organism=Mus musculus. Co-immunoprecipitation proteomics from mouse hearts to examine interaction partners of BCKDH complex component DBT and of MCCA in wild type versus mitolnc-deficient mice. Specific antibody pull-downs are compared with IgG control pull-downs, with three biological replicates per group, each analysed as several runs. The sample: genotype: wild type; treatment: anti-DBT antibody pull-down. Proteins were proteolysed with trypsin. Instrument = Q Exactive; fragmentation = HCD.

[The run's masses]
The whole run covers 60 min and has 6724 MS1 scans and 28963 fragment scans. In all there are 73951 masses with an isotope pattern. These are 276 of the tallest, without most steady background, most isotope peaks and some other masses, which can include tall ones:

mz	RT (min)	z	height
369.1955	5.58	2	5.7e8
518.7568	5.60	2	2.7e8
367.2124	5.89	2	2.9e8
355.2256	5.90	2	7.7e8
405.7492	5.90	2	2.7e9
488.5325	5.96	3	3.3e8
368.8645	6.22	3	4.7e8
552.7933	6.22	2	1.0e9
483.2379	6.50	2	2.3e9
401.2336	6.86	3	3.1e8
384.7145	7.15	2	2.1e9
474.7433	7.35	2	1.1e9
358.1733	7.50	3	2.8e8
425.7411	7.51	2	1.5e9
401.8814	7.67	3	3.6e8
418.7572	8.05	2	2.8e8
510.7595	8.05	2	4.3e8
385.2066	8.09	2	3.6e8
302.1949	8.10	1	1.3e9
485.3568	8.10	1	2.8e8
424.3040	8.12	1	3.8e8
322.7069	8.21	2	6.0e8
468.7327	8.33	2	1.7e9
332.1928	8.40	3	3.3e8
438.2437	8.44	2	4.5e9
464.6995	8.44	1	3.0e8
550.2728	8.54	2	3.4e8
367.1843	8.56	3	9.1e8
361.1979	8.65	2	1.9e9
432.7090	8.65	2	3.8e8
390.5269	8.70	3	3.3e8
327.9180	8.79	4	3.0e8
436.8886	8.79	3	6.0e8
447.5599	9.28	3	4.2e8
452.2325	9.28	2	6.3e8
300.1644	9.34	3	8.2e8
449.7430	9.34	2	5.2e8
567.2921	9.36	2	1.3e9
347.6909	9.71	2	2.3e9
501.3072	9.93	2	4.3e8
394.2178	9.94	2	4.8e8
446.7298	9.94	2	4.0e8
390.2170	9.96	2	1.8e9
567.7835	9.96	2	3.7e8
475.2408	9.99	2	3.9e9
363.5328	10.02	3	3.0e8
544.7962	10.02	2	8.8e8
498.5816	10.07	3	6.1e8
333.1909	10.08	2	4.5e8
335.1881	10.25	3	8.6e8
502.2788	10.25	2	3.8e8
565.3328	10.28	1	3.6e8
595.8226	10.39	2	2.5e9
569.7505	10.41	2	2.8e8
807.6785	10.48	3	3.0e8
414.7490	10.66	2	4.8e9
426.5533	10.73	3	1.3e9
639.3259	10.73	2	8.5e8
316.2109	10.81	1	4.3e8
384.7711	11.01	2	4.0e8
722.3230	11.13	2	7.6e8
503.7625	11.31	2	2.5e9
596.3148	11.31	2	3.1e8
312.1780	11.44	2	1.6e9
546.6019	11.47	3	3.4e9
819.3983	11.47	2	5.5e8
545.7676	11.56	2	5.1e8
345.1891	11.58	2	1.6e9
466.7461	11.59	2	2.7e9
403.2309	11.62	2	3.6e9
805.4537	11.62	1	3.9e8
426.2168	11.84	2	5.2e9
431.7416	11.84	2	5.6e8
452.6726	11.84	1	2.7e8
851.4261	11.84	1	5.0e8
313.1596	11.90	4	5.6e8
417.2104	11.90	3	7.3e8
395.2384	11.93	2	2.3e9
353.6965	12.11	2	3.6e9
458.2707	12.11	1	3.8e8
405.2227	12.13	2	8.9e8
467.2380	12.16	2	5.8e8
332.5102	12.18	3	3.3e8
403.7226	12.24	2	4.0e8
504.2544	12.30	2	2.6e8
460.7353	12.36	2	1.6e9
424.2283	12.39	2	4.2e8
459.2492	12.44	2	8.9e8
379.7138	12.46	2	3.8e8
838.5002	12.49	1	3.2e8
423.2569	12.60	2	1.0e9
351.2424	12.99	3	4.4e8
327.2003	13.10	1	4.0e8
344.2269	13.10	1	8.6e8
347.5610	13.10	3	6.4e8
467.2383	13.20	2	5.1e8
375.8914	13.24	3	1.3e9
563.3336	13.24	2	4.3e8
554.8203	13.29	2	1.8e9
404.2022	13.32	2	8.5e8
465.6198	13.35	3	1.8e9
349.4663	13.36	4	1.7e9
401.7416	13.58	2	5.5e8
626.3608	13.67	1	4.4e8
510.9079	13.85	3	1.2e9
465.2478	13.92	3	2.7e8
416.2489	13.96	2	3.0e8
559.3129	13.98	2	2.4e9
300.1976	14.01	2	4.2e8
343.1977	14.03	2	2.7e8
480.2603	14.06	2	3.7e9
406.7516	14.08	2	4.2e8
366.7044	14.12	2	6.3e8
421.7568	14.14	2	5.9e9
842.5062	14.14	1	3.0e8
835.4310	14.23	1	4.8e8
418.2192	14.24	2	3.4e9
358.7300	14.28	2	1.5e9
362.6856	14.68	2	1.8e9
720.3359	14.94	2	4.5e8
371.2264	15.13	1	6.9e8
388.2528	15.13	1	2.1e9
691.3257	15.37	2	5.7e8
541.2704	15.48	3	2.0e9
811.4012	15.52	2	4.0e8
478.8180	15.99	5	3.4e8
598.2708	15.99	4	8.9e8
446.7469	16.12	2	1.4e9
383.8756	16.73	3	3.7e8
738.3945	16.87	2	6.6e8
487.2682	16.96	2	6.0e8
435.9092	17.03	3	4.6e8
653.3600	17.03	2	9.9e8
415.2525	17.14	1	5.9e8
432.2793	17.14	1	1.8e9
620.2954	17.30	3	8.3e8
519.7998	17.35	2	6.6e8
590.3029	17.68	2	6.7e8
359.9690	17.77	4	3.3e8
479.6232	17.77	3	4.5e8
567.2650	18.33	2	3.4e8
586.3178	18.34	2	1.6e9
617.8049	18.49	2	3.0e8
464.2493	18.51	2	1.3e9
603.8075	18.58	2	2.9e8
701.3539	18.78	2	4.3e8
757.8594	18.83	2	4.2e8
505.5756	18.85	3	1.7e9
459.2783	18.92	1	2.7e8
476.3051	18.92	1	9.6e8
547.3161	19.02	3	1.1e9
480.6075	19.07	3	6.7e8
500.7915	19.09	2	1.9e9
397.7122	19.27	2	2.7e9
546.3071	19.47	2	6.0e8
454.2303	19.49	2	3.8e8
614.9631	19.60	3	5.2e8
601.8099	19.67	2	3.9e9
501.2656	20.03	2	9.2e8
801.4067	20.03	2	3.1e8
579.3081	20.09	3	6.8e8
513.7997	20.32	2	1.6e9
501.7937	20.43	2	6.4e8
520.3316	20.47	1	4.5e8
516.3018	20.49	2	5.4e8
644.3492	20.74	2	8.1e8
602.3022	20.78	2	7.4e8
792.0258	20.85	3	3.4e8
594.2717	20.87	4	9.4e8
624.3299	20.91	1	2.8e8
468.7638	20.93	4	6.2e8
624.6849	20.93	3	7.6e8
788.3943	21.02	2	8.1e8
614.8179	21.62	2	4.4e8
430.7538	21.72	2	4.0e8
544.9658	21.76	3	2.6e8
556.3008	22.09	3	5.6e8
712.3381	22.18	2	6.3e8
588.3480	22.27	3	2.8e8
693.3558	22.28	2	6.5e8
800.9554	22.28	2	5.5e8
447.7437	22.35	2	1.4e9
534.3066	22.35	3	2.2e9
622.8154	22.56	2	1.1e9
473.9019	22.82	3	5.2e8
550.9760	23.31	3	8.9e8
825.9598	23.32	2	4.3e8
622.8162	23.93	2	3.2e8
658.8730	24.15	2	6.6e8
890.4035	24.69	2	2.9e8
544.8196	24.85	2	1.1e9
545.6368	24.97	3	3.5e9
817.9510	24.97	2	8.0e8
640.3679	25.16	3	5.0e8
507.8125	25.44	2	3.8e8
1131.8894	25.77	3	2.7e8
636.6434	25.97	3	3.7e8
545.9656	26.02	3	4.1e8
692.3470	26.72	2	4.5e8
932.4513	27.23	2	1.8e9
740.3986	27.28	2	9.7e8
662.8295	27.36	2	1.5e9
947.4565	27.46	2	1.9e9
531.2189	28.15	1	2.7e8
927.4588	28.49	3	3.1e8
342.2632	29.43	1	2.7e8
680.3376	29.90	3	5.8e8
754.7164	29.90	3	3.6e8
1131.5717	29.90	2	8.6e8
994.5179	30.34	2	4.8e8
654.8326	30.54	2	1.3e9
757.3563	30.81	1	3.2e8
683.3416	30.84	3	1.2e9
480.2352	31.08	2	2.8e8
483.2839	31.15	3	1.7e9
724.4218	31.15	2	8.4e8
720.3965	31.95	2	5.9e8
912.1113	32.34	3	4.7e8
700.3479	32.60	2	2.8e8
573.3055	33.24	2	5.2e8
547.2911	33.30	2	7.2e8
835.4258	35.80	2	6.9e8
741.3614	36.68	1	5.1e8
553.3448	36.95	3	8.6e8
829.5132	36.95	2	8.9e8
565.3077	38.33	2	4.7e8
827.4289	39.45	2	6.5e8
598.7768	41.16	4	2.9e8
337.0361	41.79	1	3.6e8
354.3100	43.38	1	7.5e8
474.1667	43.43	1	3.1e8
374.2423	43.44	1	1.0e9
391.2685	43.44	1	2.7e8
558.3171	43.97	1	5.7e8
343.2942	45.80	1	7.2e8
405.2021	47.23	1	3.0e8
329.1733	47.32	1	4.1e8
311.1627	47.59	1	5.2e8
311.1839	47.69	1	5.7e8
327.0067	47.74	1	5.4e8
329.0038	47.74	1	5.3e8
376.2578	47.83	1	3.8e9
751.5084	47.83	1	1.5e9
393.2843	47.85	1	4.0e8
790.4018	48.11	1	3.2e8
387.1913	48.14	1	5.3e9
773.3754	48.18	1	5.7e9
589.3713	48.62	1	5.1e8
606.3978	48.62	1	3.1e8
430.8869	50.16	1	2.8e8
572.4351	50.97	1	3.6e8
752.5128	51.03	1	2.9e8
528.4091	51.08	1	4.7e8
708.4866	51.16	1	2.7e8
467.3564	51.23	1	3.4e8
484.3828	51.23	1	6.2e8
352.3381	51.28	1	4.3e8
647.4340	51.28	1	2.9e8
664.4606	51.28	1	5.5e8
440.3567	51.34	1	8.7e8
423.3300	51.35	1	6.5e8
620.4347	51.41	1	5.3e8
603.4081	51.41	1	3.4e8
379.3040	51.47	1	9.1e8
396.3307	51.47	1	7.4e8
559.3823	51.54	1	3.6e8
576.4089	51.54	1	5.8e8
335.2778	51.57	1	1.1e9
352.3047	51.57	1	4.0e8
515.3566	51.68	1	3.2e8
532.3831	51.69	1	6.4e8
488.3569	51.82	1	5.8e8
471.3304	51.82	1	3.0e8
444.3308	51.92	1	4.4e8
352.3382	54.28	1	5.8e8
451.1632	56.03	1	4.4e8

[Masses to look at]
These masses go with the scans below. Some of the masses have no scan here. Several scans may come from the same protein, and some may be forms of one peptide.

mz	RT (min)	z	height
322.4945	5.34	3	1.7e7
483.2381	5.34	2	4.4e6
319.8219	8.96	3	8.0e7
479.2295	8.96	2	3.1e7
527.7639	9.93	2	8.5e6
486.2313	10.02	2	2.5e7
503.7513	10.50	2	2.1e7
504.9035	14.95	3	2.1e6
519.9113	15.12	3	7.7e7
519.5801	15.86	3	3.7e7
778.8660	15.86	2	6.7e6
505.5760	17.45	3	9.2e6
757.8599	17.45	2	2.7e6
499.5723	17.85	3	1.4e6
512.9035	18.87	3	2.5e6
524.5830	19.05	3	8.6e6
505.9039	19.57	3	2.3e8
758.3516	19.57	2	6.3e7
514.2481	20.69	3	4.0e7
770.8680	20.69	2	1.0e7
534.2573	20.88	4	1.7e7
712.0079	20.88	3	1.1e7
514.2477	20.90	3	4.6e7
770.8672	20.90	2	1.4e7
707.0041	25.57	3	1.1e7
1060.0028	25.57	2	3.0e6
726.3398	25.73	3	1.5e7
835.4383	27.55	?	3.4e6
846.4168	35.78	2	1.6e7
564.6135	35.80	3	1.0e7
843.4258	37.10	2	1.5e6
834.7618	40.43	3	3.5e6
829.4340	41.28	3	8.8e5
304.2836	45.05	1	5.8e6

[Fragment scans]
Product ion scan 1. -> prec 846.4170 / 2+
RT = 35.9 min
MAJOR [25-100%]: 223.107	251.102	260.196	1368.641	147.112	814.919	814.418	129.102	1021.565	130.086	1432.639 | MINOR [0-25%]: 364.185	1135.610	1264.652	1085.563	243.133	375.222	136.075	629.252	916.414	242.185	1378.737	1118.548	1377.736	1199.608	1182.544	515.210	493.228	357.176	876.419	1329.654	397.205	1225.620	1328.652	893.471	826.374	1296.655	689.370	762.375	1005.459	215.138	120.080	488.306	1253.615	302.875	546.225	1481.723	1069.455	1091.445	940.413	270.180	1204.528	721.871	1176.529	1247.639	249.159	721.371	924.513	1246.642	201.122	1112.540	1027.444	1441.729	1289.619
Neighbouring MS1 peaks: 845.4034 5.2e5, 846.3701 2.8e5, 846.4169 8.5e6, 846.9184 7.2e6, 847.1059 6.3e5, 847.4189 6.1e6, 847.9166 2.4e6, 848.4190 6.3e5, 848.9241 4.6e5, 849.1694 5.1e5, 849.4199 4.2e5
Plausible peptides:
  SYLENPAFM(ox)LLDLK, carrying a sodium ion in place of a proton (+21.982 Da) at an undetermined site [90%]
Source protein: Lipoamide acyltransferase component of branched-chain alpha-keto acid dehydrogenase complex, mitochondrial (Dbt, P53395)
Identified fragments: 147.112 is y1; 260.196 is y2; 375.222 is y3; 488.306 is y4; 1328.652 is y11; 1441.729 is y12; 721.371 is y12(2+); 251.102 is b2; 364.185 is b3; 515.210 is b4; 629.252 is b5; 1091.445 is b9; 1204.528 is b10; 1432.639 is b12; 129.102 is y1-18; 130.086 is y1-17; 242.185 is y2-18; 1264.652 is y11-64; 1377.736 is y12-64; 689.370 is y12-64(2+); 1027.444 is b9-64; 1253.615 is b11-64; 1368.641 is b12-64; 1481.723 is b13-64; 223.107 is a2; 1176.529 is a10; 814.418 is p-64(2+); 120.080 is Imm-F; 136.075 is Imm-Y; 721.871 is y12(2+) 13C; 814.919 is p-64(2+) 13C; 1329.654 is y11 13C; 1378.737 is y12-64 13C

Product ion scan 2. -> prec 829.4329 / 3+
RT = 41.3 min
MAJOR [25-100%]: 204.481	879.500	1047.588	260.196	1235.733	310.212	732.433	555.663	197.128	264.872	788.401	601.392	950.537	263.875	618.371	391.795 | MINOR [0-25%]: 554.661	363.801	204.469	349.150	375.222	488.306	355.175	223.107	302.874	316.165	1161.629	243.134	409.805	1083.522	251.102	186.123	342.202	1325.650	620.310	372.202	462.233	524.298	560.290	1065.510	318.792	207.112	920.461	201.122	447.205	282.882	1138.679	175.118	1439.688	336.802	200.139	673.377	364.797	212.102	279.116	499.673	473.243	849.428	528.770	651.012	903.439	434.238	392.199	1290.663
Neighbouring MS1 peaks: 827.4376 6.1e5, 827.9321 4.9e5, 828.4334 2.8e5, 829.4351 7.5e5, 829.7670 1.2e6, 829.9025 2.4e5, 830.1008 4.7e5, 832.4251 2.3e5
Against scan 1, the neutral mass is about 794.46 Da heavier. Shared peaks include scan 1's y2, y3 and y4.
Plausible peptides:
  FSNLWK(cam)SYLENPAFMLLDLK [70%]
Source protein: Lipoamide acyltransferase component of branched-chain alpha-keto acid dehydrogenase complex, mitochondrial (Dbt, P53395), if the peptide is right
Identified fragments: 260.196 is y2; 375.222 is y3; 488.306 is y4; 601.392 is y5; 732.433 is y6; 879.500 is y7; 950.537 is y8; 1047.588 is y9; 524.298 is y9(2+); 1161.629 is y10; 1290.663 is y11; 349.150 is b3; 462.233 is b4; 920.461 is b7; 1083.522 is b8; 1325.650 is b10; 1439.688 is b11; 903.439 is b7-17; 1065.510 is b8-18; 207.112 is a2; 434.238 is a4; 316.165 is int. PAF; 342.202 is int. LLD; 392.199 is int. FML; 447.205 is int. PAFM; 473.243 is int. MLLD; 560.290 is int. PAFML

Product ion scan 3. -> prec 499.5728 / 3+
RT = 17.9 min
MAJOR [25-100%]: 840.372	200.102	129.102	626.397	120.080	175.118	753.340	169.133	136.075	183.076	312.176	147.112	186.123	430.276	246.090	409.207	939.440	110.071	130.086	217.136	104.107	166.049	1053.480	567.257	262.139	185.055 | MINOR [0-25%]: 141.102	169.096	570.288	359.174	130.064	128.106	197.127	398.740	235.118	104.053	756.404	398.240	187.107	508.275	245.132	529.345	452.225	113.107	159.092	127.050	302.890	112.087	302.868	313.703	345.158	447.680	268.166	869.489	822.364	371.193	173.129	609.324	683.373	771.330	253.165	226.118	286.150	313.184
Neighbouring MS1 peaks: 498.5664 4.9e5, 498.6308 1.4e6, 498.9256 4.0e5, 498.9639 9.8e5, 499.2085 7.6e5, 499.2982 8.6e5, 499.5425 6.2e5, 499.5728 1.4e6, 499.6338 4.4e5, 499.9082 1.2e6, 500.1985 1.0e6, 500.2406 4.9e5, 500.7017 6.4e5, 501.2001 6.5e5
Plausible peptides:
  AQIMNVSWSAD(-h2o)HR [45%]
  AQIMNVSWS(-h2o)ADHR [40%]
The doubt is over which residue is modified.
Source protein: Lipoamide acyltransferase component of branched-chain alpha-keto acid dehydrogenase complex, mitochondrial (Dbt, P53395)
Identified fragments under the best match: 175.118 is y1; 312.176 is y2; 567.257 is y5; 753.340 is y6; 840.372 is y7; 939.440 is y8; 1053.480 is y9; 200.102 is b2; 313.184 is b3; 822.364 is y7-18; 183.076 is b2-17; 345.158 is int. MNV; 359.174 is int. IMN; 104.053 is Imm-M; 110.071 is Imm-H; 112.087 is Imm-R-17; 159.092 is Imm-W

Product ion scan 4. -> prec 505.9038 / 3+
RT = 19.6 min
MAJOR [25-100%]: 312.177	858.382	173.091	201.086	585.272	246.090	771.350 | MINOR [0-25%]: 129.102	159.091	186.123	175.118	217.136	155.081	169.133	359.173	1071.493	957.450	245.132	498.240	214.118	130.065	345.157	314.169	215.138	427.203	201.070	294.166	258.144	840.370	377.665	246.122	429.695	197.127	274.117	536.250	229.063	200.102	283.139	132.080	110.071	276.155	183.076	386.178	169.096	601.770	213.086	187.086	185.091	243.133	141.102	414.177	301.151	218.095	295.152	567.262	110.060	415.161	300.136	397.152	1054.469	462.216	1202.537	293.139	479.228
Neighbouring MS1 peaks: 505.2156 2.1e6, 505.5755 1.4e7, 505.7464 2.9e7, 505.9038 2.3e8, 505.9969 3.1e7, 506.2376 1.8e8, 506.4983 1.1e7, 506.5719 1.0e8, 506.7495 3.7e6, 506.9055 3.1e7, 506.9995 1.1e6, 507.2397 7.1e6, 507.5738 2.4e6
Plausible peptides:
  AQ(deam)IMNVSWSADHR [98%]
Source protein: Lipoamide acyltransferase component of branched-chain alpha-keto acid dehydrogenase complex, mitochondrial (Dbt, P53395)
Identified fragments: 175.118 is y1; 312.177 is y2; 427.203 is y3; 498.240 is y4; 585.272 is y5; 293.139 is y5(2+); 771.350 is y6; 386.178 is y6(2+); 858.382 is y7; 429.695 is y7(2+); 957.450 is y8; 479.228 is y8(2+); 1071.493 is y9; 536.250 is y9(2+); 1202.537 is y10; 601.770 is y10(2+); 201.086 is b2; 314.169 is b3; 294.166 is y2-18; 295.152 is y2-17; 567.262 is y5-18; 377.665 is y6-17(2+); 840.370 is y7-18; 1054.469 is y9-17; 183.076 is b2-18; 173.091 is a2; 186.123 is int. NV-28; 214.118 is int. NV; 215.138 is int. Q(deam)I-28; 217.136 is int. IM-28; 218.095 is int. MN-28; 243.133 is int. Q(deam)I; 245.132 is int. IM; 246.090 is int. MN; 246.122 is int. SW-28; 274.117 is int. SW; 283.139 is int. NVS-18; 301.151 is int. NVS; 345.157 is int. MNV; 359.173 is int. IMN; 110.071 is Imm-H; 159.091 is Imm-W

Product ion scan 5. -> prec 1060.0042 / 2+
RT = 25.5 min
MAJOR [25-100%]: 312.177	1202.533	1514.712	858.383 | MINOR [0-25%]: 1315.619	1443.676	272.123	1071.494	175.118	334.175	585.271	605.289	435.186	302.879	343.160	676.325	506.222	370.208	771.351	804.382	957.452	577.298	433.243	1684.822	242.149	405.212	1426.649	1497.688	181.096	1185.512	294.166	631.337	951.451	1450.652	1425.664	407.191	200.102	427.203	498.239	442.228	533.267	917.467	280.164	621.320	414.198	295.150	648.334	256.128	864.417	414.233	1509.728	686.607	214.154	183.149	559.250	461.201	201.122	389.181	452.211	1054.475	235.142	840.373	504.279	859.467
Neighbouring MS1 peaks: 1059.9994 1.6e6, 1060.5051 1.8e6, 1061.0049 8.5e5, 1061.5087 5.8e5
Relative to scan 4, this peptide measures about 603.30 Da heavier. Shared peaks include that scan's y3, y4, y5, y6, y7, y8, y9 and y10. Shifted by that mass: scan 4's b2 to 804.382 (b7 here), b3 to 917.467 (b8 here).
Plausible peptides:
  GDVYK(ac)AQIMNVSWSADHR [90%]
Source protein: Lipoamide acyltransferase component of branched-chain alpha-keto acid dehydrogenase complex, mitochondrial (Dbt, P53395)
Identified fragments: 175.118 is y1; 312.177 is y2; 427.203 is y3; 498.239 is y4; 585.271 is y5; 771.351 is y6; 858.383 is y7; 957.452 is y8; 1071.494 is y9; 1202.533 is y10; 1315.619 is y11; 1443.676 is y12; 1514.712 is y13; 1684.822 is y14; 272.123 is b3; 435.186 is b4; 605.289 is b5; 676.325 is b6; 804.382 is b7; 917.467 is b8; 294.166 is y2-18; 295.150 is y2-17; 840.373 is y7-18; 1054.475 is y9-17; 1185.512 is y10-17; 1425.664 is y12-18; 1426.649 is y12-17; 1497.688 is y13-17; 407.191 is a4; 577.298 is a5; 648.334 is a6; 200.102 is int. AQ; 214.154 is int. K(ac)A-28; 242.149 is int. K(ac)A; 334.175 is int. YK(ac); 370.208 is int. K(ac)AQ; 405.212 is int. YK(ac)A; 433.243 is int. VYK(ac); 504.279 is int. VYK(ac)A; 533.267 is int. YK(ac)AQ

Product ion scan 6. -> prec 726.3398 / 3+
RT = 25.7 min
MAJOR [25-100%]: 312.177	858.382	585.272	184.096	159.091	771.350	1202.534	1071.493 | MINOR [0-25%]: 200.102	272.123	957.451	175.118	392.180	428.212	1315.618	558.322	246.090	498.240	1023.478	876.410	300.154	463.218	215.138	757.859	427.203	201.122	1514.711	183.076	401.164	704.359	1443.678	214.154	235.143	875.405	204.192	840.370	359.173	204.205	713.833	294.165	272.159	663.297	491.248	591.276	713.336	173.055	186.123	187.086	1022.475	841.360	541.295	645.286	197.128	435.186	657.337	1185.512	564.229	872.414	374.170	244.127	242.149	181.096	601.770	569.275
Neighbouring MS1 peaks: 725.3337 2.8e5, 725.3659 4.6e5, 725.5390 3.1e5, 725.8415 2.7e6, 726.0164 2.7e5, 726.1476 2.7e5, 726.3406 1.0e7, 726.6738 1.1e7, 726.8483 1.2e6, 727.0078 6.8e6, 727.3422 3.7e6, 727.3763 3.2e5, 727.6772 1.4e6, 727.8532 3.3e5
Compared with scan 5, this peptide measures about 58.00 Da heavier. Shared peaks include scan 5's y6, y7, y8, y9, y10, y11, y12 and y13. Moved by the same mass: that scan's b5 to 663.297.
Plausible peptides:
  GDVYK(succ)AQIMNVSWSADHR [90%]
Source protein: Lipoamide acyltransferase component of branched-chain alpha-keto acid dehydrogenase complex, mitochondrial (Dbt, P53395)
Identified fragments: 175.118 is y1; 312.177 is y2; 427.203 is y3; 498.240 is y4; 585.272 is y5; 771.350 is y6; 858.382 is y7; 957.451 is y8; 1071.493 is y9; 1202.534 is y10; 601.770 is y10(2+); 1315.618 is y11; 1443.678 is y12; 1514.711 is y13; 757.859 is y13(2+); 173.055 is b2; 272.123 is b3; 435.186 is b4; 663.297 is b5; 294.165 is y2-18; 840.370 is y7-18; 841.360 is y7-17; 1185.512 is y10-17; 713.336 is y12-18(2+); 713.833 is y12-17(2+); 645.286 is b5-18; 244.127 is a3; 200.102 is int. AQ; 214.154 is int. QI-28; 242.149 is int. QI; 246.090 is int. MN; 272.159 is int. K(succ)A-28; 300.154 is int. K(succ)A; 359.173 is int. IMN; 392.180 is int. YK(succ); 428.212 is int. K(succ)AQ; 463.218 is int. YK(succ)A; 491.248 is int. VYK(succ); 541.295 is int. K(succ)AQI; 591.276 is int. YK(succ)AQ; 159.091 is Imm-W

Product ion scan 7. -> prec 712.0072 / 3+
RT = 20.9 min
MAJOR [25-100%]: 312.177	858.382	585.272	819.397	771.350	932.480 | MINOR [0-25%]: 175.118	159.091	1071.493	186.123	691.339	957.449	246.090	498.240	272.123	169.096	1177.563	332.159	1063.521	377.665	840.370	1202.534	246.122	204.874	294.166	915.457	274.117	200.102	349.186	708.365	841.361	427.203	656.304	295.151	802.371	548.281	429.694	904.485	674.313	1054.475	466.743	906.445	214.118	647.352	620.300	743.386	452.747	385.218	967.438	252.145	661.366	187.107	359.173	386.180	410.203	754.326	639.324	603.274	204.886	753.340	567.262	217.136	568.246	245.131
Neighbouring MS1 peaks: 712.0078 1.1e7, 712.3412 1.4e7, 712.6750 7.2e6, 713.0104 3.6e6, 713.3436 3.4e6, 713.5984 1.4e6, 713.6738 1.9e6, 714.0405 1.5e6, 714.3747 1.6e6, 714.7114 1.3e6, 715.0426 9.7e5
Against scan 5, the neutral mass is about 15.01 Da heavier. Recurring here: that scan's y3, y4, y5, y6, y7, y8, y9 and y10. Shifted by that mass: that scan's b5 to 620.300, b6 to 691.339, b7 to 819.397, b8 to 932.480.
Plausible peptides:
  GDVYK(cam)AQIMNVSWSADHR [70%]
Source protein: Lipoamide acyltransferase component of branched-chain alpha-keto acid dehydrogenase complex, mitochondrial (Dbt, P53395), if the peptide is right
Identified fragments: 175.118 is y1; 312.177 is y2; 427.203 is y3; 498.240 is y4; 585.272 is y5; 771.350 is y6; 386.180 is y6(2+); 858.382 is y7; 429.694 is y7(2+); 957.449 is y8; 1071.493 is y9; 1202.534 is y10; 272.123 is b3; 620.300 is b5; 691.339 is b6; 819.397 is b7; 410.203 is b7(2+); 932.480 is b8; 466.743 is b8(2+); 1063.521 is b9; 1177.563 is b10; 294.166 is y2-18; 295.151 is y2-17; 567.262 is y5-18; 568.246 is y5-17; 753.340 is y6-18; 754.326 is y6-17; 377.665 is y6-17(2+); 840.370 is y7-18; 841.361 is y7-17; 1054.475 is y9-17; 603.274 is b5-17; 674.313 is b6-17; 802.371 is b7-17; 915.457 is b8-17; 904.485 is a8; 169.096 is int. VS-18; 186.123 is int. NV-28; 187.107 is int. VS; 200.102 is int. AQ; 214.118 is int. NV; 217.136 is int. IM-28; 245.131 is int. IM; 246.090 is int. MN; 246.122 is int. SW-28; 274.117 is int. SW; 349.186 is int. YK(cam); 359.173 is int. IMN; 385.218 is int. K(cam)AQ; 548.281 is int. YK(cam)AQ; 159.091 is Imm-W

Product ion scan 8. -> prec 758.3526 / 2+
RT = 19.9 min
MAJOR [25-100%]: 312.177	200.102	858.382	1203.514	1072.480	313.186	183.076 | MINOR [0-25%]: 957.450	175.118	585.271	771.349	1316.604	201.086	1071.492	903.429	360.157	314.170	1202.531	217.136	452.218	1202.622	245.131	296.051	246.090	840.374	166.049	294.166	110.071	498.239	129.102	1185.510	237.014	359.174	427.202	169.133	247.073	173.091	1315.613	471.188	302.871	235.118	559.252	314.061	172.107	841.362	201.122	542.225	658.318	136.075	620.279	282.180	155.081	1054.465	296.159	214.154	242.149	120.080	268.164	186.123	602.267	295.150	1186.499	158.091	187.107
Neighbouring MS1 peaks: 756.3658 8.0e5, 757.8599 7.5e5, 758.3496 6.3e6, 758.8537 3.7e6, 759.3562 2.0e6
Same neutral mass as scan 4, at another charge and at about the same time. A modification may sit on another residue here, which would move the fragments between the two sites. The peaks in common include that scan's y1, y2, y3, y4, y5, y6, y7 and y8.
Plausible peptides:
  AQIMN(deam)VSWSADHR [98%]
Source protein: Lipoamide acyltransferase component of branched-chain alpha-keto acid dehydrogenase complex, mitochondrial (Dbt, P53395)
Identified fragments: 175.118 is y1; 312.177 is y2; 427.202 is y3; 498.239 is y4; 585.271 is y5; 771.349 is y6; 858.382 is y7; 957.450 is y8; 1072.480 is y9; 1203.514 is y10; 602.267 is y10(2+); 1316.604 is y11; 200.102 is b2; 313.186 is b3; 559.252 is b5; 658.318 is b6; 158.091 is y1-17; 294.166 is y2-18; 295.150 is y2-17; 840.374 is y7-18; 841.362 is y7-17; 1054.465 is y9-18; 1185.510 is y10-18; 183.076 is b2-17; 296.159 is b3-17; 542.225 is b5-17; 1071.492 is b10-18; 172.107 is a2; 187.107 is int. VS; 214.154 is int. QI-28; 217.136 is int. IM-28; 242.149 is int. QI; 245.131 is int. IM; 247.073 is int. MN(deam); 360.157 is int. IMN(deam); 110.071 is Imm-H

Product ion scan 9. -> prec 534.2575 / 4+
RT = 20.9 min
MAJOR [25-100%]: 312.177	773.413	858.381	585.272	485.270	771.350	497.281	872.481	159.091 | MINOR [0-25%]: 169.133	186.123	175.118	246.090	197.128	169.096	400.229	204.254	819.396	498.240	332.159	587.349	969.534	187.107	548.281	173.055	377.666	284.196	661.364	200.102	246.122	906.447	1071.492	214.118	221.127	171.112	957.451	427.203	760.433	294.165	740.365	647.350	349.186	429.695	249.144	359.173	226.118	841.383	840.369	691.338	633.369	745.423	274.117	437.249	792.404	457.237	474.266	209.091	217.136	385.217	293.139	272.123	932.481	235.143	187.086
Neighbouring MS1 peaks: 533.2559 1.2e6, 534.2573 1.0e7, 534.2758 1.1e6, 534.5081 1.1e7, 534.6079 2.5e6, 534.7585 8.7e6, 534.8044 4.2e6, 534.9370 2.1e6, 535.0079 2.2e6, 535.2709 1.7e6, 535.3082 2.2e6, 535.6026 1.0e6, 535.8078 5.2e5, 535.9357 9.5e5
Compared with scan 5, this peptide measures about 15.01 Da heavier. The peaks in common include that scan's y2, y3, y4, y5, y6, y7, y8 and y9. Shifted by that mass: that scan's b6 to 691.338, b7 to 819.396, b8 to 932.481.
Plausible peptides:
  GDVYK(cam)AQIMNVSWSADHR [70%]
Source protein: Lipoamide acyltransferase component of branched-chain alpha-keto acid dehydrogenase complex, mitochondrial (Dbt, P53395), if the peptide is right
Identified fragments: 175.118 is y1; 312.177 is y2; 427.203 is y3; 498.240 is y4; 585.272 is y5; 293.139 is y5(2+); 771.350 is y6; 858.381 is y7; 429.695 is y7(2+); 957.451 is y8; 1071.492 is y9; 173.055 is b2; 272.123 is b3; 691.338 is b6; 819.396 is b7; 932.481 is b8; 294.165 is y2-18; 377.666 is y6-17(2+); 840.369 is y7-18; 169.096 is int. VS-18; 186.123 is int. NV-28; 187.107 is int. VS; 200.102 is int. AQ; 214.118 is int. NV; 246.090 is int. MN; 246.122 is int. SW-28; 274.117 is int. SW; 349.186 is int. YK(cam); 359.173 is int. IMN; 385.217 is int. K(cam)AQ; 548.281 is int. YK(cam)AQ; 159.091 is Imm-W

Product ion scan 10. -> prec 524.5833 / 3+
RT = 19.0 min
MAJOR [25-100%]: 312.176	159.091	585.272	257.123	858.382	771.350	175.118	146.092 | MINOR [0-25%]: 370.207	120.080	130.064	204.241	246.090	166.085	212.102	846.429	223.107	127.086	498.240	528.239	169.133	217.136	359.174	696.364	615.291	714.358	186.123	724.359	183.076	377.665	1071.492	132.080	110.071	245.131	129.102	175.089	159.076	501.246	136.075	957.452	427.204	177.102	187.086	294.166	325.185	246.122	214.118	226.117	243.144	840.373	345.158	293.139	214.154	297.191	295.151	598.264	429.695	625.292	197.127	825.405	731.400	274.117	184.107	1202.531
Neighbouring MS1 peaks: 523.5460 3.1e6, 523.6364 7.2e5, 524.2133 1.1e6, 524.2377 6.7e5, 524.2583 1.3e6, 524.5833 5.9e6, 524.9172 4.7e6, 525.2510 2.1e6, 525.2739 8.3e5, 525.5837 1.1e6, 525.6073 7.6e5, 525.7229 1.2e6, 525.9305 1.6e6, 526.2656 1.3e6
Compared with scan 8, the neutral mass is about 56.04 Da heavier. Shared peaks include scan 8's y1, y2, y3, y4, y5, y6, y7 and y8. Shifted by that mass: that scan's b5 to 615.291, b6 to 714.358.
Plausible peptides:
  (cam)-AQIMNVSWSADHR [75%]
Source protein: Lipoamide acyltransferase component of branched-chain alpha-keto acid dehydrogenase complex, mitochondrial (Dbt, P53395), if the peptide is right
Identified fragments: 175.118 is y1; 312.176 is y2; 427.204 is y3; 498.240 is y4; 585.272 is y5; 293.139 is y5(2+); 771.350 is y6; 858.382 is y7; 429.695 is y7(2+); 957.452 is y8; 1071.492 is y9; 1202.531 is y10; 257.123 is b2; 370.207 is b3; 501.246 is b4; 615.291 is b5; 714.358 is b6; 294.166 is y2-18; 295.151 is y2-17; 377.665 is y6-17(2+); 840.373 is y7-18; 598.264 is b5-17; 159.076 is int. SA; 186.123 is int. NV-28; 214.118 is int. NV; 217.136 is int. IM-28; 245.131 is int. IM; 246.090 is int. MN; 246.122 is int. SW-28; 274.117 is int. SW; 345.158 is int. MNV; 359.174 is int. IMN; 110.071 is Imm-H; 159.091 is Imm-W

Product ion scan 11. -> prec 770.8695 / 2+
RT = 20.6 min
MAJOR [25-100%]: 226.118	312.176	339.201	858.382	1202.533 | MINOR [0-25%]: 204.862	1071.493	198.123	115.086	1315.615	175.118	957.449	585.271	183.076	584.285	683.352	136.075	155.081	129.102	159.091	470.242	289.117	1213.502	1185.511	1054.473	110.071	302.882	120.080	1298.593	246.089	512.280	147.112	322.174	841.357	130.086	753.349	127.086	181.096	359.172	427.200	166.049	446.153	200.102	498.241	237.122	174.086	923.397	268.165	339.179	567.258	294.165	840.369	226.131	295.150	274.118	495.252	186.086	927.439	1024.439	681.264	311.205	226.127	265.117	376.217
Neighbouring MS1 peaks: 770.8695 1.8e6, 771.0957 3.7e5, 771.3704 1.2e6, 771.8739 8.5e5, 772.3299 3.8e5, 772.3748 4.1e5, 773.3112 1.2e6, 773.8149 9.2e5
Against scan 8, the neutral mass is about 25.03 Da heavier. Shared peaks include scan 8's y1, y2, y3, y4, y5, y7 and y8. Moved by the same mass: scan 8's b5 to 584.285, b6 to 683.352.
Plausible peptides:
  (+26)-AQIMNVSWSADHR [90%]
Source protein: Lipoamide acyltransferase component of branched-chain alpha-keto acid dehydrogenase complex, mitochondrial (Dbt, P53395)
Identified fragments: 175.118 is y1; 312.176 is y2; 427.200 is y3; 498.241 is y4; 585.271 is y5; 858.382 is y7; 957.449 is y8; 1071.493 is y9; 1202.533 is y10; 1315.615 is y11; 226.118 is b2; 339.201 is b3; 470.242 is b4; 584.285 is b5; 683.352 is b6; 294.165 is y2-18; 295.150 is y2-17; 840.369 is y7-18; 841.357 is y7-17; 1054.473 is y9-17; 1185.511 is y10-17; 1298.593 is y11-17; 322.174 is b3-17; 567.258 is b5-17; 198.123 is a2; 311.205 is a3; 246.089 is int. MN; 274.118 is int. SW; 359.172 is int. IMN; 110.071 is Imm-H; 159.091 is Imm-W

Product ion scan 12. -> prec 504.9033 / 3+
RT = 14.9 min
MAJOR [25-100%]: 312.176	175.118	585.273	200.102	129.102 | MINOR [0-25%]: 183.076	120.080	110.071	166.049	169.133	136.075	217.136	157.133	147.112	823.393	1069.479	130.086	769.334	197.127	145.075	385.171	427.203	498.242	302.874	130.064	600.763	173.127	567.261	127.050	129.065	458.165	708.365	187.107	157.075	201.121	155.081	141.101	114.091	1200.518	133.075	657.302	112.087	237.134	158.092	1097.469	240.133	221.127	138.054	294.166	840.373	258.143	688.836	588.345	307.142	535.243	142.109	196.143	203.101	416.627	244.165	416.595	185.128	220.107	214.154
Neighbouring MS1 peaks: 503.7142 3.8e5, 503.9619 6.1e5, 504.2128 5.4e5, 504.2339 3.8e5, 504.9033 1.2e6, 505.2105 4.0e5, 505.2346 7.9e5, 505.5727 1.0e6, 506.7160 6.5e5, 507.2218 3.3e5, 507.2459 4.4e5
Relative to scan 4, the neutral mass is about 3.00 Da lighter. Recurring here: that scan's y1, y2, y3, y4 and y5.
Plausible peptides:
  AQIM(ox)NVS(-h2o)WSADHR [50%]
  AQIMNVS(-h2o)W(ox)SADHR [35%]
The doubt is over which residue is modified.
Source protein: Lipoamide acyltransferase component of branched-chain alpha-keto acid dehydrogenase complex, mitochondrial (Dbt, P53395)
Identified fragments under the best match: 175.118 is y1; 312.176 is y2; 427.203 is y3; 498.242 is y4; 585.273 is y5; 840.373 is y7; 1200.518 is y10; 600.763 is y10(2+); 657.302 is y11(2+); 200.102 is b2; 158.092 is y1-17; 294.166 is y2-18; 567.261 is y5-18; 183.076 is b2-17; 1069.479 is b10-17; 110.071 is Imm-H; 112.087 is Imm-R-17

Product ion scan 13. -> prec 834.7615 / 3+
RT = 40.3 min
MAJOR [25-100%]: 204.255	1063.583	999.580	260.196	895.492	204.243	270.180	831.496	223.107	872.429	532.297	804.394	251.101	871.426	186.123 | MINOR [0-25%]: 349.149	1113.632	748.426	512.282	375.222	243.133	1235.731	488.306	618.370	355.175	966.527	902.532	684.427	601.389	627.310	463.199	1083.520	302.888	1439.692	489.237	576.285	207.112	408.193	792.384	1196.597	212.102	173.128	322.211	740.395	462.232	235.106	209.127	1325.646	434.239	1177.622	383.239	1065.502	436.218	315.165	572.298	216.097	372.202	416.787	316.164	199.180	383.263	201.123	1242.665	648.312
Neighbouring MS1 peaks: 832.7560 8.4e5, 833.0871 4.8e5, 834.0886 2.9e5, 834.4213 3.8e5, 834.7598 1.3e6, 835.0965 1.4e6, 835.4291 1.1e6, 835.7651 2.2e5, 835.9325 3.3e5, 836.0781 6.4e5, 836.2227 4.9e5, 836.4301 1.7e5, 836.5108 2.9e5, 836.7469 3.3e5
Against scan 1, the neutral mass is about 810.44 Da heavier. Shared peaks include that scan's y2, y3 and y4. Moved by the same mass: that scan's b4 to 1325.646 (b10 here), b5 to 1439.692 (b11 here).
Plausible peptides:
  FSNLWK(cam)SYLENPAFM(ox)LLDLK [70%]
Source protein: Lipoamide acyltransferase component of branched-chain alpha-keto acid dehydrogenase complex, mitochondrial (Dbt, P53395), if the peptide is right
Identified fragments: 260.196 is y2; 375.222 is y3; 488.306 is y4; 601.389 is y5; 748.426 is y6; 895.492 is y7; 966.527 is y8; 1063.583 is y9; 532.297 is y9(2+); 1177.622 is y10; 235.106 is b2; 349.149 is b3; 462.232 is b4; 648.312 is b5; 1083.520 is b8; 1196.597 is b9; 1325.646 is b10; 1439.692 is b11; 804.394 is b13(2+); 684.427 is y6-64; 831.496 is y7-64; 902.532 is y8-64; 999.580 is y9-64; 1113.632 is y10-64; 1242.665 is y11-64; 1065.502 is b8-18; 207.112 is a2; 434.239 is a4; 315.165 is int. SNL; 316.164 is int. PAF; 408.193 is int. FM(ox)L; 436.218 is int. K(cam)SY; 463.199 is int. PAFM(ox); 489.237 is int. M(ox)LLD; 576.285 is int. PAFM(ox)L

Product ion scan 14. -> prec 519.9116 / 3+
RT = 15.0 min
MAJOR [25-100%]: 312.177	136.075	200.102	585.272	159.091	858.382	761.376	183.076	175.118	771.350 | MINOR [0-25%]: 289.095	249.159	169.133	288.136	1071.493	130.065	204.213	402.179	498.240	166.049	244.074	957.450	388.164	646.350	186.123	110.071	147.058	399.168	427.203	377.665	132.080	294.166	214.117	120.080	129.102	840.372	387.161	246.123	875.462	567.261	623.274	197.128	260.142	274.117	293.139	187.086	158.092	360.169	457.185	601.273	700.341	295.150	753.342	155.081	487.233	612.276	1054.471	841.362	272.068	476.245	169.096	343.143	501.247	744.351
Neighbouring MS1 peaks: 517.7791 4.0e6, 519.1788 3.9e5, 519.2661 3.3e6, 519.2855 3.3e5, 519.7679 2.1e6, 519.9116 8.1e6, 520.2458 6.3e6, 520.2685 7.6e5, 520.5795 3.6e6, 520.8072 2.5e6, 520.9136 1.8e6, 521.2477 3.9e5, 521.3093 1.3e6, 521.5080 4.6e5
Plausible peptides: no peptide assigned

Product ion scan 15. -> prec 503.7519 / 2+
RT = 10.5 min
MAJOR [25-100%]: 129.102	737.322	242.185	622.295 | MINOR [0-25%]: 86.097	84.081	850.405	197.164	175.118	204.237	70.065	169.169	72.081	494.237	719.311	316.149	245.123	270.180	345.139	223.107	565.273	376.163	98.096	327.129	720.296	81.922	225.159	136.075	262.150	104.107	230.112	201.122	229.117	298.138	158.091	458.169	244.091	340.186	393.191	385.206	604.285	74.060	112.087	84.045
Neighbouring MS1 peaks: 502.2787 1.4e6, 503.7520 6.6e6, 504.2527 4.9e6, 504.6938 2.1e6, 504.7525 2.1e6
Plausible peptides:
  (cam)-VIDGATMSR [85%]
Source protein: Lipoamide acyltransferase component of branched-chain alpha-keto acid dehydrogenase complex, mitochondrial (Dbt, P53395)
Identified fragments: 175.118 is y1; 262.150 is y2; 393.191 is y3; 494.237 is y4; 565.273 is y5; 622.295 is y6; 737.322 is y7; 850.405 is y8; 270.180 is b2; 385.206 is b3; 158.091 is y1-17; 245.123 is y2-17; 376.163 is y3-17; 604.285 is y6-18; 719.311 is y7-18; 720.296 is y7-17; 129.102 is a1; 242.185 is a2; 201.122 is int. ID-28; 229.117 is int. ID; 230.112 is int. GAT; 244.091 is int. DGA; 345.139 is int. DGAT; 72.081 is Imm-V; 74.060 is Imm-T; 86.097 is Imm-L/I; 112.087 is Imm-R-17

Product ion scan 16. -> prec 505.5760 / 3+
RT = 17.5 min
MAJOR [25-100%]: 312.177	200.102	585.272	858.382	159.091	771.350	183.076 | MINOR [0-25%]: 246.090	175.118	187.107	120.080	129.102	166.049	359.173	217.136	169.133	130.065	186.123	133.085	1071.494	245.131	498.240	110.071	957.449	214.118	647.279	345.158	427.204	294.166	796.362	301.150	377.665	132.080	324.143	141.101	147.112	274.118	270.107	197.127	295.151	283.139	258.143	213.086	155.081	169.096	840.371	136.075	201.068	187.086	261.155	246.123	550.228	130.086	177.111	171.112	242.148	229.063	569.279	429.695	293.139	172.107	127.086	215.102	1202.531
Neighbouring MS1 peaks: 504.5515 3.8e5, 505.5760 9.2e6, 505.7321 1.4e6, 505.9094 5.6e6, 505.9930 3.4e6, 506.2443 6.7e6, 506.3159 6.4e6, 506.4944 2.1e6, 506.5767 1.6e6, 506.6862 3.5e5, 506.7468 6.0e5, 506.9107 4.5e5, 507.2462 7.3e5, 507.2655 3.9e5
Compared with scan 4, this peptide measures about 0.98 Da lighter. Recurring here: that scan's y5, y5(2+), y6, y7, y7(2+), y8, y9 and y10. Moved by the same mass: scan 4's b2 to 200.102.
Plausible peptides:
  AQIMNVSWSADHR [99%]
Source protein: Lipoamide acyltransferase component of branched-chain alpha-keto acid dehydrogenase complex, mitochondrial (Dbt, P53395)
Identified fragments: 175.118 is y1; 312.177 is y2; 427.204 is y3; 498.240 is y4; 585.272 is y5; 293.139 is y5(2+); 771.350 is y6; 858.382 is y7; 429.695 is y7(2+); 957.449 is y8; 1071.494 is y9; 1202.531 is y10; 200.102 is b2; 294.166 is y2-18; 295.151 is y2-17; 377.665 is y6-17(2+); 840.371 is y7-18; 183.076 is b2-17; 172.107 is a2; 169.096 is int. VS-18; 186.123 is int. NV-28; 187.107 is int. VS; 214.118 is int. NV; 217.136 is int. IM-28; 242.148 is int. QI; 245.131 is int. IM; 246.090 is int. MN; 246.123 is int. SW-28; 274.118 is int. SW; 283.139 is int. NVS-18; 301.150 is int. NVS; 345.158 is int. MNV; 359.173 is int. IMN; 110.071 is Imm-H; 159.091 is Imm-W

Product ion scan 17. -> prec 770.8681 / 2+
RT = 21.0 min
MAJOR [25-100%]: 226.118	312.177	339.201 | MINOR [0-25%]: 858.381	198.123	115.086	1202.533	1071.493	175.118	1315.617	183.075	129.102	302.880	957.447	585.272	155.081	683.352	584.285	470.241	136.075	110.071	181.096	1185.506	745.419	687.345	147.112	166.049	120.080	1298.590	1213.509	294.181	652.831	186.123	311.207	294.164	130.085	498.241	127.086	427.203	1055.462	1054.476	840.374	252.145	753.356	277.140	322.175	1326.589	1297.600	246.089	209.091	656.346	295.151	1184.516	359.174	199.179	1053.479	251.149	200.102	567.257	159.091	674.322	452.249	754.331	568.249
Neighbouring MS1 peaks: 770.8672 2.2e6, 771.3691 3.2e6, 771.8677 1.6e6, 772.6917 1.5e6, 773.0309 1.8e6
Same precursor as scan 11 and at about the same time. Shared peaks include that scan's y3, y4, y5, y7, y8, y9, y10 and y11.
Plausible peptides:
  (+26)-AQIMNVSWSADHR [85%]
Source protein: Lipoamide acyltransferase component of branched-chain alpha-keto acid dehydrogenase complex, mitochondrial (Dbt, P53395)
Identified fragments: 175.118 is y1; 312.177 is y2; 427.203 is y3; 498.241 is y4; 585.272 is y5; 858.381 is y7; 957.447 is y8; 1071.493 is y9; 1202.533 is y10; 1315.617 is y11; 226.118 is b2; 339.201 is b3; 470.241 is b4; 584.285 is b5; 683.352 is b6; 294.164 is y2-18; 295.151 is y2-17; 568.249 is y5-17; 754.331 is y6-17; 840.374 is y7-18; 1053.479 is y9-18; 1184.516 is y10-18; 1185.506 is y10-17; 1297.600 is y11-18; 1298.590 is y11-17; 209.091 is b2-17; 322.175 is b3-17; 567.257 is b5-17; 753.356 is b7-17; 198.123 is a2; 311.207 is a3; 246.089 is int. MN; 359.174 is int. IMN; 110.071 is Imm-H; 159.091 is Imm-W; 1054.476 is y9-18 13C

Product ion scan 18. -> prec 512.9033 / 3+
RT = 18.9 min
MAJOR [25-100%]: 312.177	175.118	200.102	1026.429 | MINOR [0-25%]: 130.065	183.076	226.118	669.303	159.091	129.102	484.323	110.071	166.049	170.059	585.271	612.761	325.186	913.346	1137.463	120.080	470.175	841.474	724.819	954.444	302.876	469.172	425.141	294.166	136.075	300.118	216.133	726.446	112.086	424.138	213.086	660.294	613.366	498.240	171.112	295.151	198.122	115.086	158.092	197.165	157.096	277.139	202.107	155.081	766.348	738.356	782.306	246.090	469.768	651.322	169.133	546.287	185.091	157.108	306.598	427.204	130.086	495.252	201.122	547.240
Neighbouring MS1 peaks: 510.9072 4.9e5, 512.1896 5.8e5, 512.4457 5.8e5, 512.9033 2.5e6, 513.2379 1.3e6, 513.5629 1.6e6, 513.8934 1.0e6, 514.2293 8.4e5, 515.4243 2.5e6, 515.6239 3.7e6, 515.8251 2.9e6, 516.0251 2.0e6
Plausible peptides: none found

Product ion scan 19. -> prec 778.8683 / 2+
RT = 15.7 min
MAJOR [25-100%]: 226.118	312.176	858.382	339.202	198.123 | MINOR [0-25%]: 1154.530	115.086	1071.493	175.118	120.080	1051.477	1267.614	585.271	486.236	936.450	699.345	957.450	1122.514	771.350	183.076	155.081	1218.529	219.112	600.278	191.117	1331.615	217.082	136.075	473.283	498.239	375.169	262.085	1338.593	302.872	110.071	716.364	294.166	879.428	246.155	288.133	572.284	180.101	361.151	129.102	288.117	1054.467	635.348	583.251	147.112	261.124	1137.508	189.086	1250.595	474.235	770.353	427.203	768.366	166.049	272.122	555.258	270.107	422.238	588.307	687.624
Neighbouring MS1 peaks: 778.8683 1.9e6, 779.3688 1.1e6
Compared with scan 11, the neutral mass is about 16.00 Da heavier. The peaks in common include that scan's y1, y2, y3, y4, y5, y7, y8 and y9. Moved by the same mass: scan 11's b4 to 486.236, b5 to 600.278, b6 to 699.345, y10 to 1218.529, y11 to 1331.615.
Plausible peptides:
  (+26)-AQIM(ox)NVSWSADHR [90%]
Source protein: Lipoamide acyltransferase component of branched-chain alpha-keto acid dehydrogenase complex, mitochondrial (Dbt, P53395)
Identified fragments: 175.118 is y1; 312.176 is y2; 427.203 is y3; 498.239 is y4; 585.271 is y5; 771.350 is y6; 858.382 is y7; 957.450 is y8; 1071.493 is y9; 1218.529 is y10; 1331.615 is y11; 226.118 is b2; 339.202 is b3; 486.236 is b4; 600.278 is b5; 699.345 is b6; 294.166 is y2-18; 1054.467 is y9-17; 1154.530 is y10-64; 1267.614 is y11-64; 422.238 is b4-64; 583.251 is b5-17; 635.348 is b6-64; 768.366 is b7-18; 198.123 is a2; 572.284 is a5; 770.353 is p-17(2+); 261.124 is int. IM(ox); 262.085 is int. M(ox)N; 361.151 is int. M(ox)NV; 375.169 is int. IM(ox)N; 474.235 is int. IM(ox)NV; 110.071 is Imm-H

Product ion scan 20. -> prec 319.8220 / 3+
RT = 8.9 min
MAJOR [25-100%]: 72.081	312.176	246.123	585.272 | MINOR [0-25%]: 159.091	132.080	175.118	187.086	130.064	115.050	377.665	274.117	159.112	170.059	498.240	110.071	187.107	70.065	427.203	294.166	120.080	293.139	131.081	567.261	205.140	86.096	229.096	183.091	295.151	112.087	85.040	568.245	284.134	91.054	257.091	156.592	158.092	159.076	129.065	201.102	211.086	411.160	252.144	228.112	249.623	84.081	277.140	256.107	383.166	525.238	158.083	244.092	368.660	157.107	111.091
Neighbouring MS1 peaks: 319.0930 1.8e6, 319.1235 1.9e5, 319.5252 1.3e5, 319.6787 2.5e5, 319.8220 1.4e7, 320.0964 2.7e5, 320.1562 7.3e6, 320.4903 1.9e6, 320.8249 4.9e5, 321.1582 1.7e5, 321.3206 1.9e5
Compared with scan 16, the neutral mass is about 557.26 Da lighter. Shared peaks include that scan's y1, y2, y3, y4, y5 and y5(2+).
Plausible peptides:
  VSWSADHR [99%]
Source protein: Lipoamide acyltransferase component of branched-chain alpha-keto acid dehydrogenase complex, mitochondrial (Dbt, P53395)
Identified fragments: 175.118 is y1; 312.176 is y2; 156.592 is y2(2+); 427.203 is y3; 498.240 is y4; 249.623 is y4(2+); 585.272 is y5; 293.139 is y5(2+); 187.107 is b2; 157.107 is y1-18; 158.092 is y1-17; 294.166 is y2-18; 295.151 is y2-17; 567.261 is y5-18; 568.245 is y5-17; 284.134 is y5-18(2+); 377.665 is y6-17(2+); 383.166 is b7-18(2+); 159.112 is a2; 131.081 is int. SA-28; 159.076 is int. SA; 246.123 is int. SW-28; 256.107 is int. SW-18; 274.117 is int. SW; 411.160 is int. SADH; 72.081 is Imm-V; 110.071 is Imm-H; 112.087 is Imm-R-17; 159.091 is Imm-W

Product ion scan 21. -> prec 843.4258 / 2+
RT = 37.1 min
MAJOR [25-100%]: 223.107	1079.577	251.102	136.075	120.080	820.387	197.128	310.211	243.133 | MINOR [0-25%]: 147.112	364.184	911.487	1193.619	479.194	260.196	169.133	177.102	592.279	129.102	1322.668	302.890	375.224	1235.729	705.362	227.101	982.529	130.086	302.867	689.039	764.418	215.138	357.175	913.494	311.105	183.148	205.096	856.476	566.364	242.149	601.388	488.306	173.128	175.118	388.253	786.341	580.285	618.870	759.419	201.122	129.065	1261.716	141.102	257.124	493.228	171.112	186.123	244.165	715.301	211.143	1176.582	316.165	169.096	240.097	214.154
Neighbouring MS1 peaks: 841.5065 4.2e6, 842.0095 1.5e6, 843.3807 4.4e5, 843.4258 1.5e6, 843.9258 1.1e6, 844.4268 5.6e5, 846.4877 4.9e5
Relative to scan 1, the neutral mass is about 5.98 Da lighter. Recurring here: that scan's b2, b3, y1, y2, y3 and y4. Shifted by that mass: scan 1's y11 to 1322.668.
Plausible peptides:
  SYLENPAFM(diox)LLDLK [90%]
Source protein: Lipoamide acyltransferase component of branched-chain alpha-keto acid dehydrogenase complex, mitochondrial (Dbt, P53395)
Identified fragments: 147.112 is y1; 260.196 is y2; 375.224 is y3; 488.306 is y4; 601.388 is y5; 764.418 is y6; 911.487 is y7; 982.529 is y8; 1079.577 is y9; 1193.619 is y10; 1322.668 is y11; 251.102 is b2; 364.184 is b3; 493.228 is b4; 129.102 is y1-18; 130.086 is y1-17; 1176.582 is y10-17; 223.107 is a2; 141.102 is int. PA-28; 169.096 is int. PA; 215.138 is int. LE-28; 243.133 is int. LE; 311.105 is int. FM(diox); 316.165 is int. PAF; 357.175 is int. LEN; 479.194 is int. PAFM(diox); 592.279 is int. PAFM(diox)L; 705.362 is int. PAFM(diox)LL; 120.080 is Imm-F; 136.075 is Imm-Y

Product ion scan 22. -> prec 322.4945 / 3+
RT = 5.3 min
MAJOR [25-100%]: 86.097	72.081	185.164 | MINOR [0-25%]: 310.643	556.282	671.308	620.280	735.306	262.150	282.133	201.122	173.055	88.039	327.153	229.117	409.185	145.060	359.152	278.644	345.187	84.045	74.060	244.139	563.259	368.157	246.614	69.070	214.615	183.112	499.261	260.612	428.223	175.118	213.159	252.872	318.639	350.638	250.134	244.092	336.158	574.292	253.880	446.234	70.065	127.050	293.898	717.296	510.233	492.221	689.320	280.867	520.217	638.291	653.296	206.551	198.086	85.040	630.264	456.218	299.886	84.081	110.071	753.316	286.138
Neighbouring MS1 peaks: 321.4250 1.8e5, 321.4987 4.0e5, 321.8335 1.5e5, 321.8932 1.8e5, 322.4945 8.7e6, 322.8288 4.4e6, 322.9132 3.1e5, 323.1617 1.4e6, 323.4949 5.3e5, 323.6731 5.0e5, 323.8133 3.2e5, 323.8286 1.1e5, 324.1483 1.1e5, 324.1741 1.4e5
Plausible peptides:
  VIDGATM(ox)SR [99%]
Source protein: Lipoamide acyltransferase component of branched-chain alpha-keto acid dehydrogenase complex, mitochondrial (Dbt, P53395)
Identified fragments: 175.118 is y1; 262.150 is y2; 409.185 is y3; 510.233 is y4; 638.291 is y6; 753.316 is y7; 213.159 is b2; 244.139 is y2-18; 345.187 is y3-64; 446.234 is y4-64; 492.221 is y4-18; 246.614 is y4-18(2+); 563.259 is y5-18; 282.133 is y5-18(2+); 574.292 is y6-64; 620.280 is y6-18; 310.643 is y6-18(2+); 689.320 is y7-64; 735.306 is y7-18; 368.157 is y7-18(2+); 185.164 is a2; 145.060 is int. DG-28; 173.055 is int. DG; 201.122 is int. ID-28; 229.117 is int. ID; 244.092 is int. DGA; 286.138 is int. IDG; 72.081 is Imm-V; 74.060 is Imm-T; 86.097 is Imm-L/I; 88.039 is Imm-D

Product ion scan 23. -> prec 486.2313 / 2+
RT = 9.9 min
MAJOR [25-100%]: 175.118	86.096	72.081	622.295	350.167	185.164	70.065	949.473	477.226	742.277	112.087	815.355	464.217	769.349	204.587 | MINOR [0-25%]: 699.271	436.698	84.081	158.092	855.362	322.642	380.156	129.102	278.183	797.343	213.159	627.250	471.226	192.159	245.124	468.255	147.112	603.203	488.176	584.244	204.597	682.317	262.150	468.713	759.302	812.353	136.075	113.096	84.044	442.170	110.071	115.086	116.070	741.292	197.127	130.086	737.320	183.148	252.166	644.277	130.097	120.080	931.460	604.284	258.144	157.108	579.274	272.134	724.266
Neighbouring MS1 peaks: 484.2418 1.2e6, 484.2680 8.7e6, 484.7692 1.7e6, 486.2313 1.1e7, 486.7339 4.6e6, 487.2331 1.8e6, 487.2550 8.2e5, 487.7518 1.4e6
Relative to scan 15, this peptide measures about 35.04 Da lighter. Recurring here: that scan's y1, y2 and y6. Moved by the same mass: scan 15's b3 to 350.167.
Plausible peptides:
  VIDGATMSR and a sodium ion in place of a proton (+21.982 Da), position not fixed by the fragments [90%]
Source protein: Lipoamide acyltransferase component of branched-chain alpha-keto acid dehydrogenase complex, mitochondrial (Dbt, P53395)
Identified fragments: 175.118 is y1; 262.150 is y2; 622.295 is y6; 759.302 is y7; 380.156 is y7(2+); 436.698 is y8(2+); 213.159 is b2; 350.167 is b3; 579.274 is b6; 797.343 is b8; 157.108 is y1-18; 158.092 is y1-17; 245.124 is y2-17; 604.284 is y6-18; 741.292 is y7-18; 742.277 is y7-17; 855.362 is y8-17; 185.164 is a2; 769.349 is a8; 477.226 is p-18(2+); 72.081 is Imm-V; 86.096 is Imm-L/I; 112.087 is Imm-R-17

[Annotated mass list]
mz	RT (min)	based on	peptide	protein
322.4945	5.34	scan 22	VIDGATM(ox)SR	Dbt
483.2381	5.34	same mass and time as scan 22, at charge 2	VIDGATM(ox)SR	Dbt
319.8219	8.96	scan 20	VSWSADHR	Dbt
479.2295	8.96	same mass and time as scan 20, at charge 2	VSWSADHR	Dbt
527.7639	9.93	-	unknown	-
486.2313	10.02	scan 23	VIDGATMSR and a sodium ion in place of a proton (+21.982 Da), position not fixed by the fragments	Dbt
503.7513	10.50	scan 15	(cam)-VIDGATMSR	Dbt
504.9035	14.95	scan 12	AQIM(ox)NVS(-h2o)WSADHR (site uncertain)	Dbt
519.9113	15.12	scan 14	unknown	-
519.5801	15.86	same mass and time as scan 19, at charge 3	(+26)-AQIM(ox)NVSWSADHR	Dbt
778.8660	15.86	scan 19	(+26)-AQIM(ox)NVSWSADHR	Dbt
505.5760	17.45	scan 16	AQIMNVSWSADHR	Dbt
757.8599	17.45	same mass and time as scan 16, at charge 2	AQIMNVSWSADHR	Dbt
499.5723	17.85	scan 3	AQIMNVSWSAD(-h2o)HR (site uncertain)	Dbt
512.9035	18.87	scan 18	unknown	-
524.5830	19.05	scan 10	(cam)-AQIMNVSWSADHR (uncertain)	Dbt, if the peptide is right
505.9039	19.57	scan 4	AQ(deam)IMNVSWSADHR	Dbt
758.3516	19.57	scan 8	AQIMN(deam)VSWSADHR	Dbt
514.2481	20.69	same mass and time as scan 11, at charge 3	(+26)-AQIMNVSWSADHR	Dbt
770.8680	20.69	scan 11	(+26)-AQIMNVSWSADHR	Dbt
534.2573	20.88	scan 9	GDVYK(cam)AQIMNVSWSADHR (uncertain)	Dbt, if the peptide is right
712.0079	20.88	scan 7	GDVYK(cam)AQIMNVSWSADHR (uncertain)	Dbt, if the peptide is right
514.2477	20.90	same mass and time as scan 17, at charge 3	(+26)-AQIMNVSWSADHR	Dbt
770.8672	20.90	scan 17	(+26)-AQIMNVSWSADHR	Dbt
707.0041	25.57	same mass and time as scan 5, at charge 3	GDVYK(ac)AQIMNVSWSADHR	Dbt
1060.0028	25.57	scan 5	GDVYK(ac)AQIMNVSWSADHR	Dbt
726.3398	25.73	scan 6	GDVYK(succ)AQIMNVSWSADHR	Dbt
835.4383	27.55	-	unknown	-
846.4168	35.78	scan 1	SYLENPAFM(ox)LLDLK and a sodium ion in place of a proton (+21.982 Da), position not fixed by the fragments	Dbt
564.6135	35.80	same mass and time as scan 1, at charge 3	SYLENPAFM(ox)LLDLK and a sodium ion in place of a proton (+21.982 Da), position not fixed by the fragments	Dbt
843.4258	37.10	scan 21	SYLENPAFM(diox)LLDLK	Dbt
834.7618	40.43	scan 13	FSNLWK(cam)SYLENPAFM(ox)LLDLK (uncertain)	Dbt, if the peptide is right
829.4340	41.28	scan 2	FSNLWK(cam)SYLENPAFMLLDLK (uncertain)	Dbt, if the peptide is right
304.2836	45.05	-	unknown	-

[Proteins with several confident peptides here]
- Scans 1, 3, 4, 5, 6, 8, 11, 12, 15, 16, 17, 19, 20, 21, 22 and 23: 5 peptides of Lipoamide acyltransferase component of branched-chain alpha-keto acid dehydrogenase complex, mitochondrial (Dbt, P53395). These scans cover residues 436-462 and 469-482 of its 482 residues. Scans 2, 7, 9, 10 and 13 may belong here too.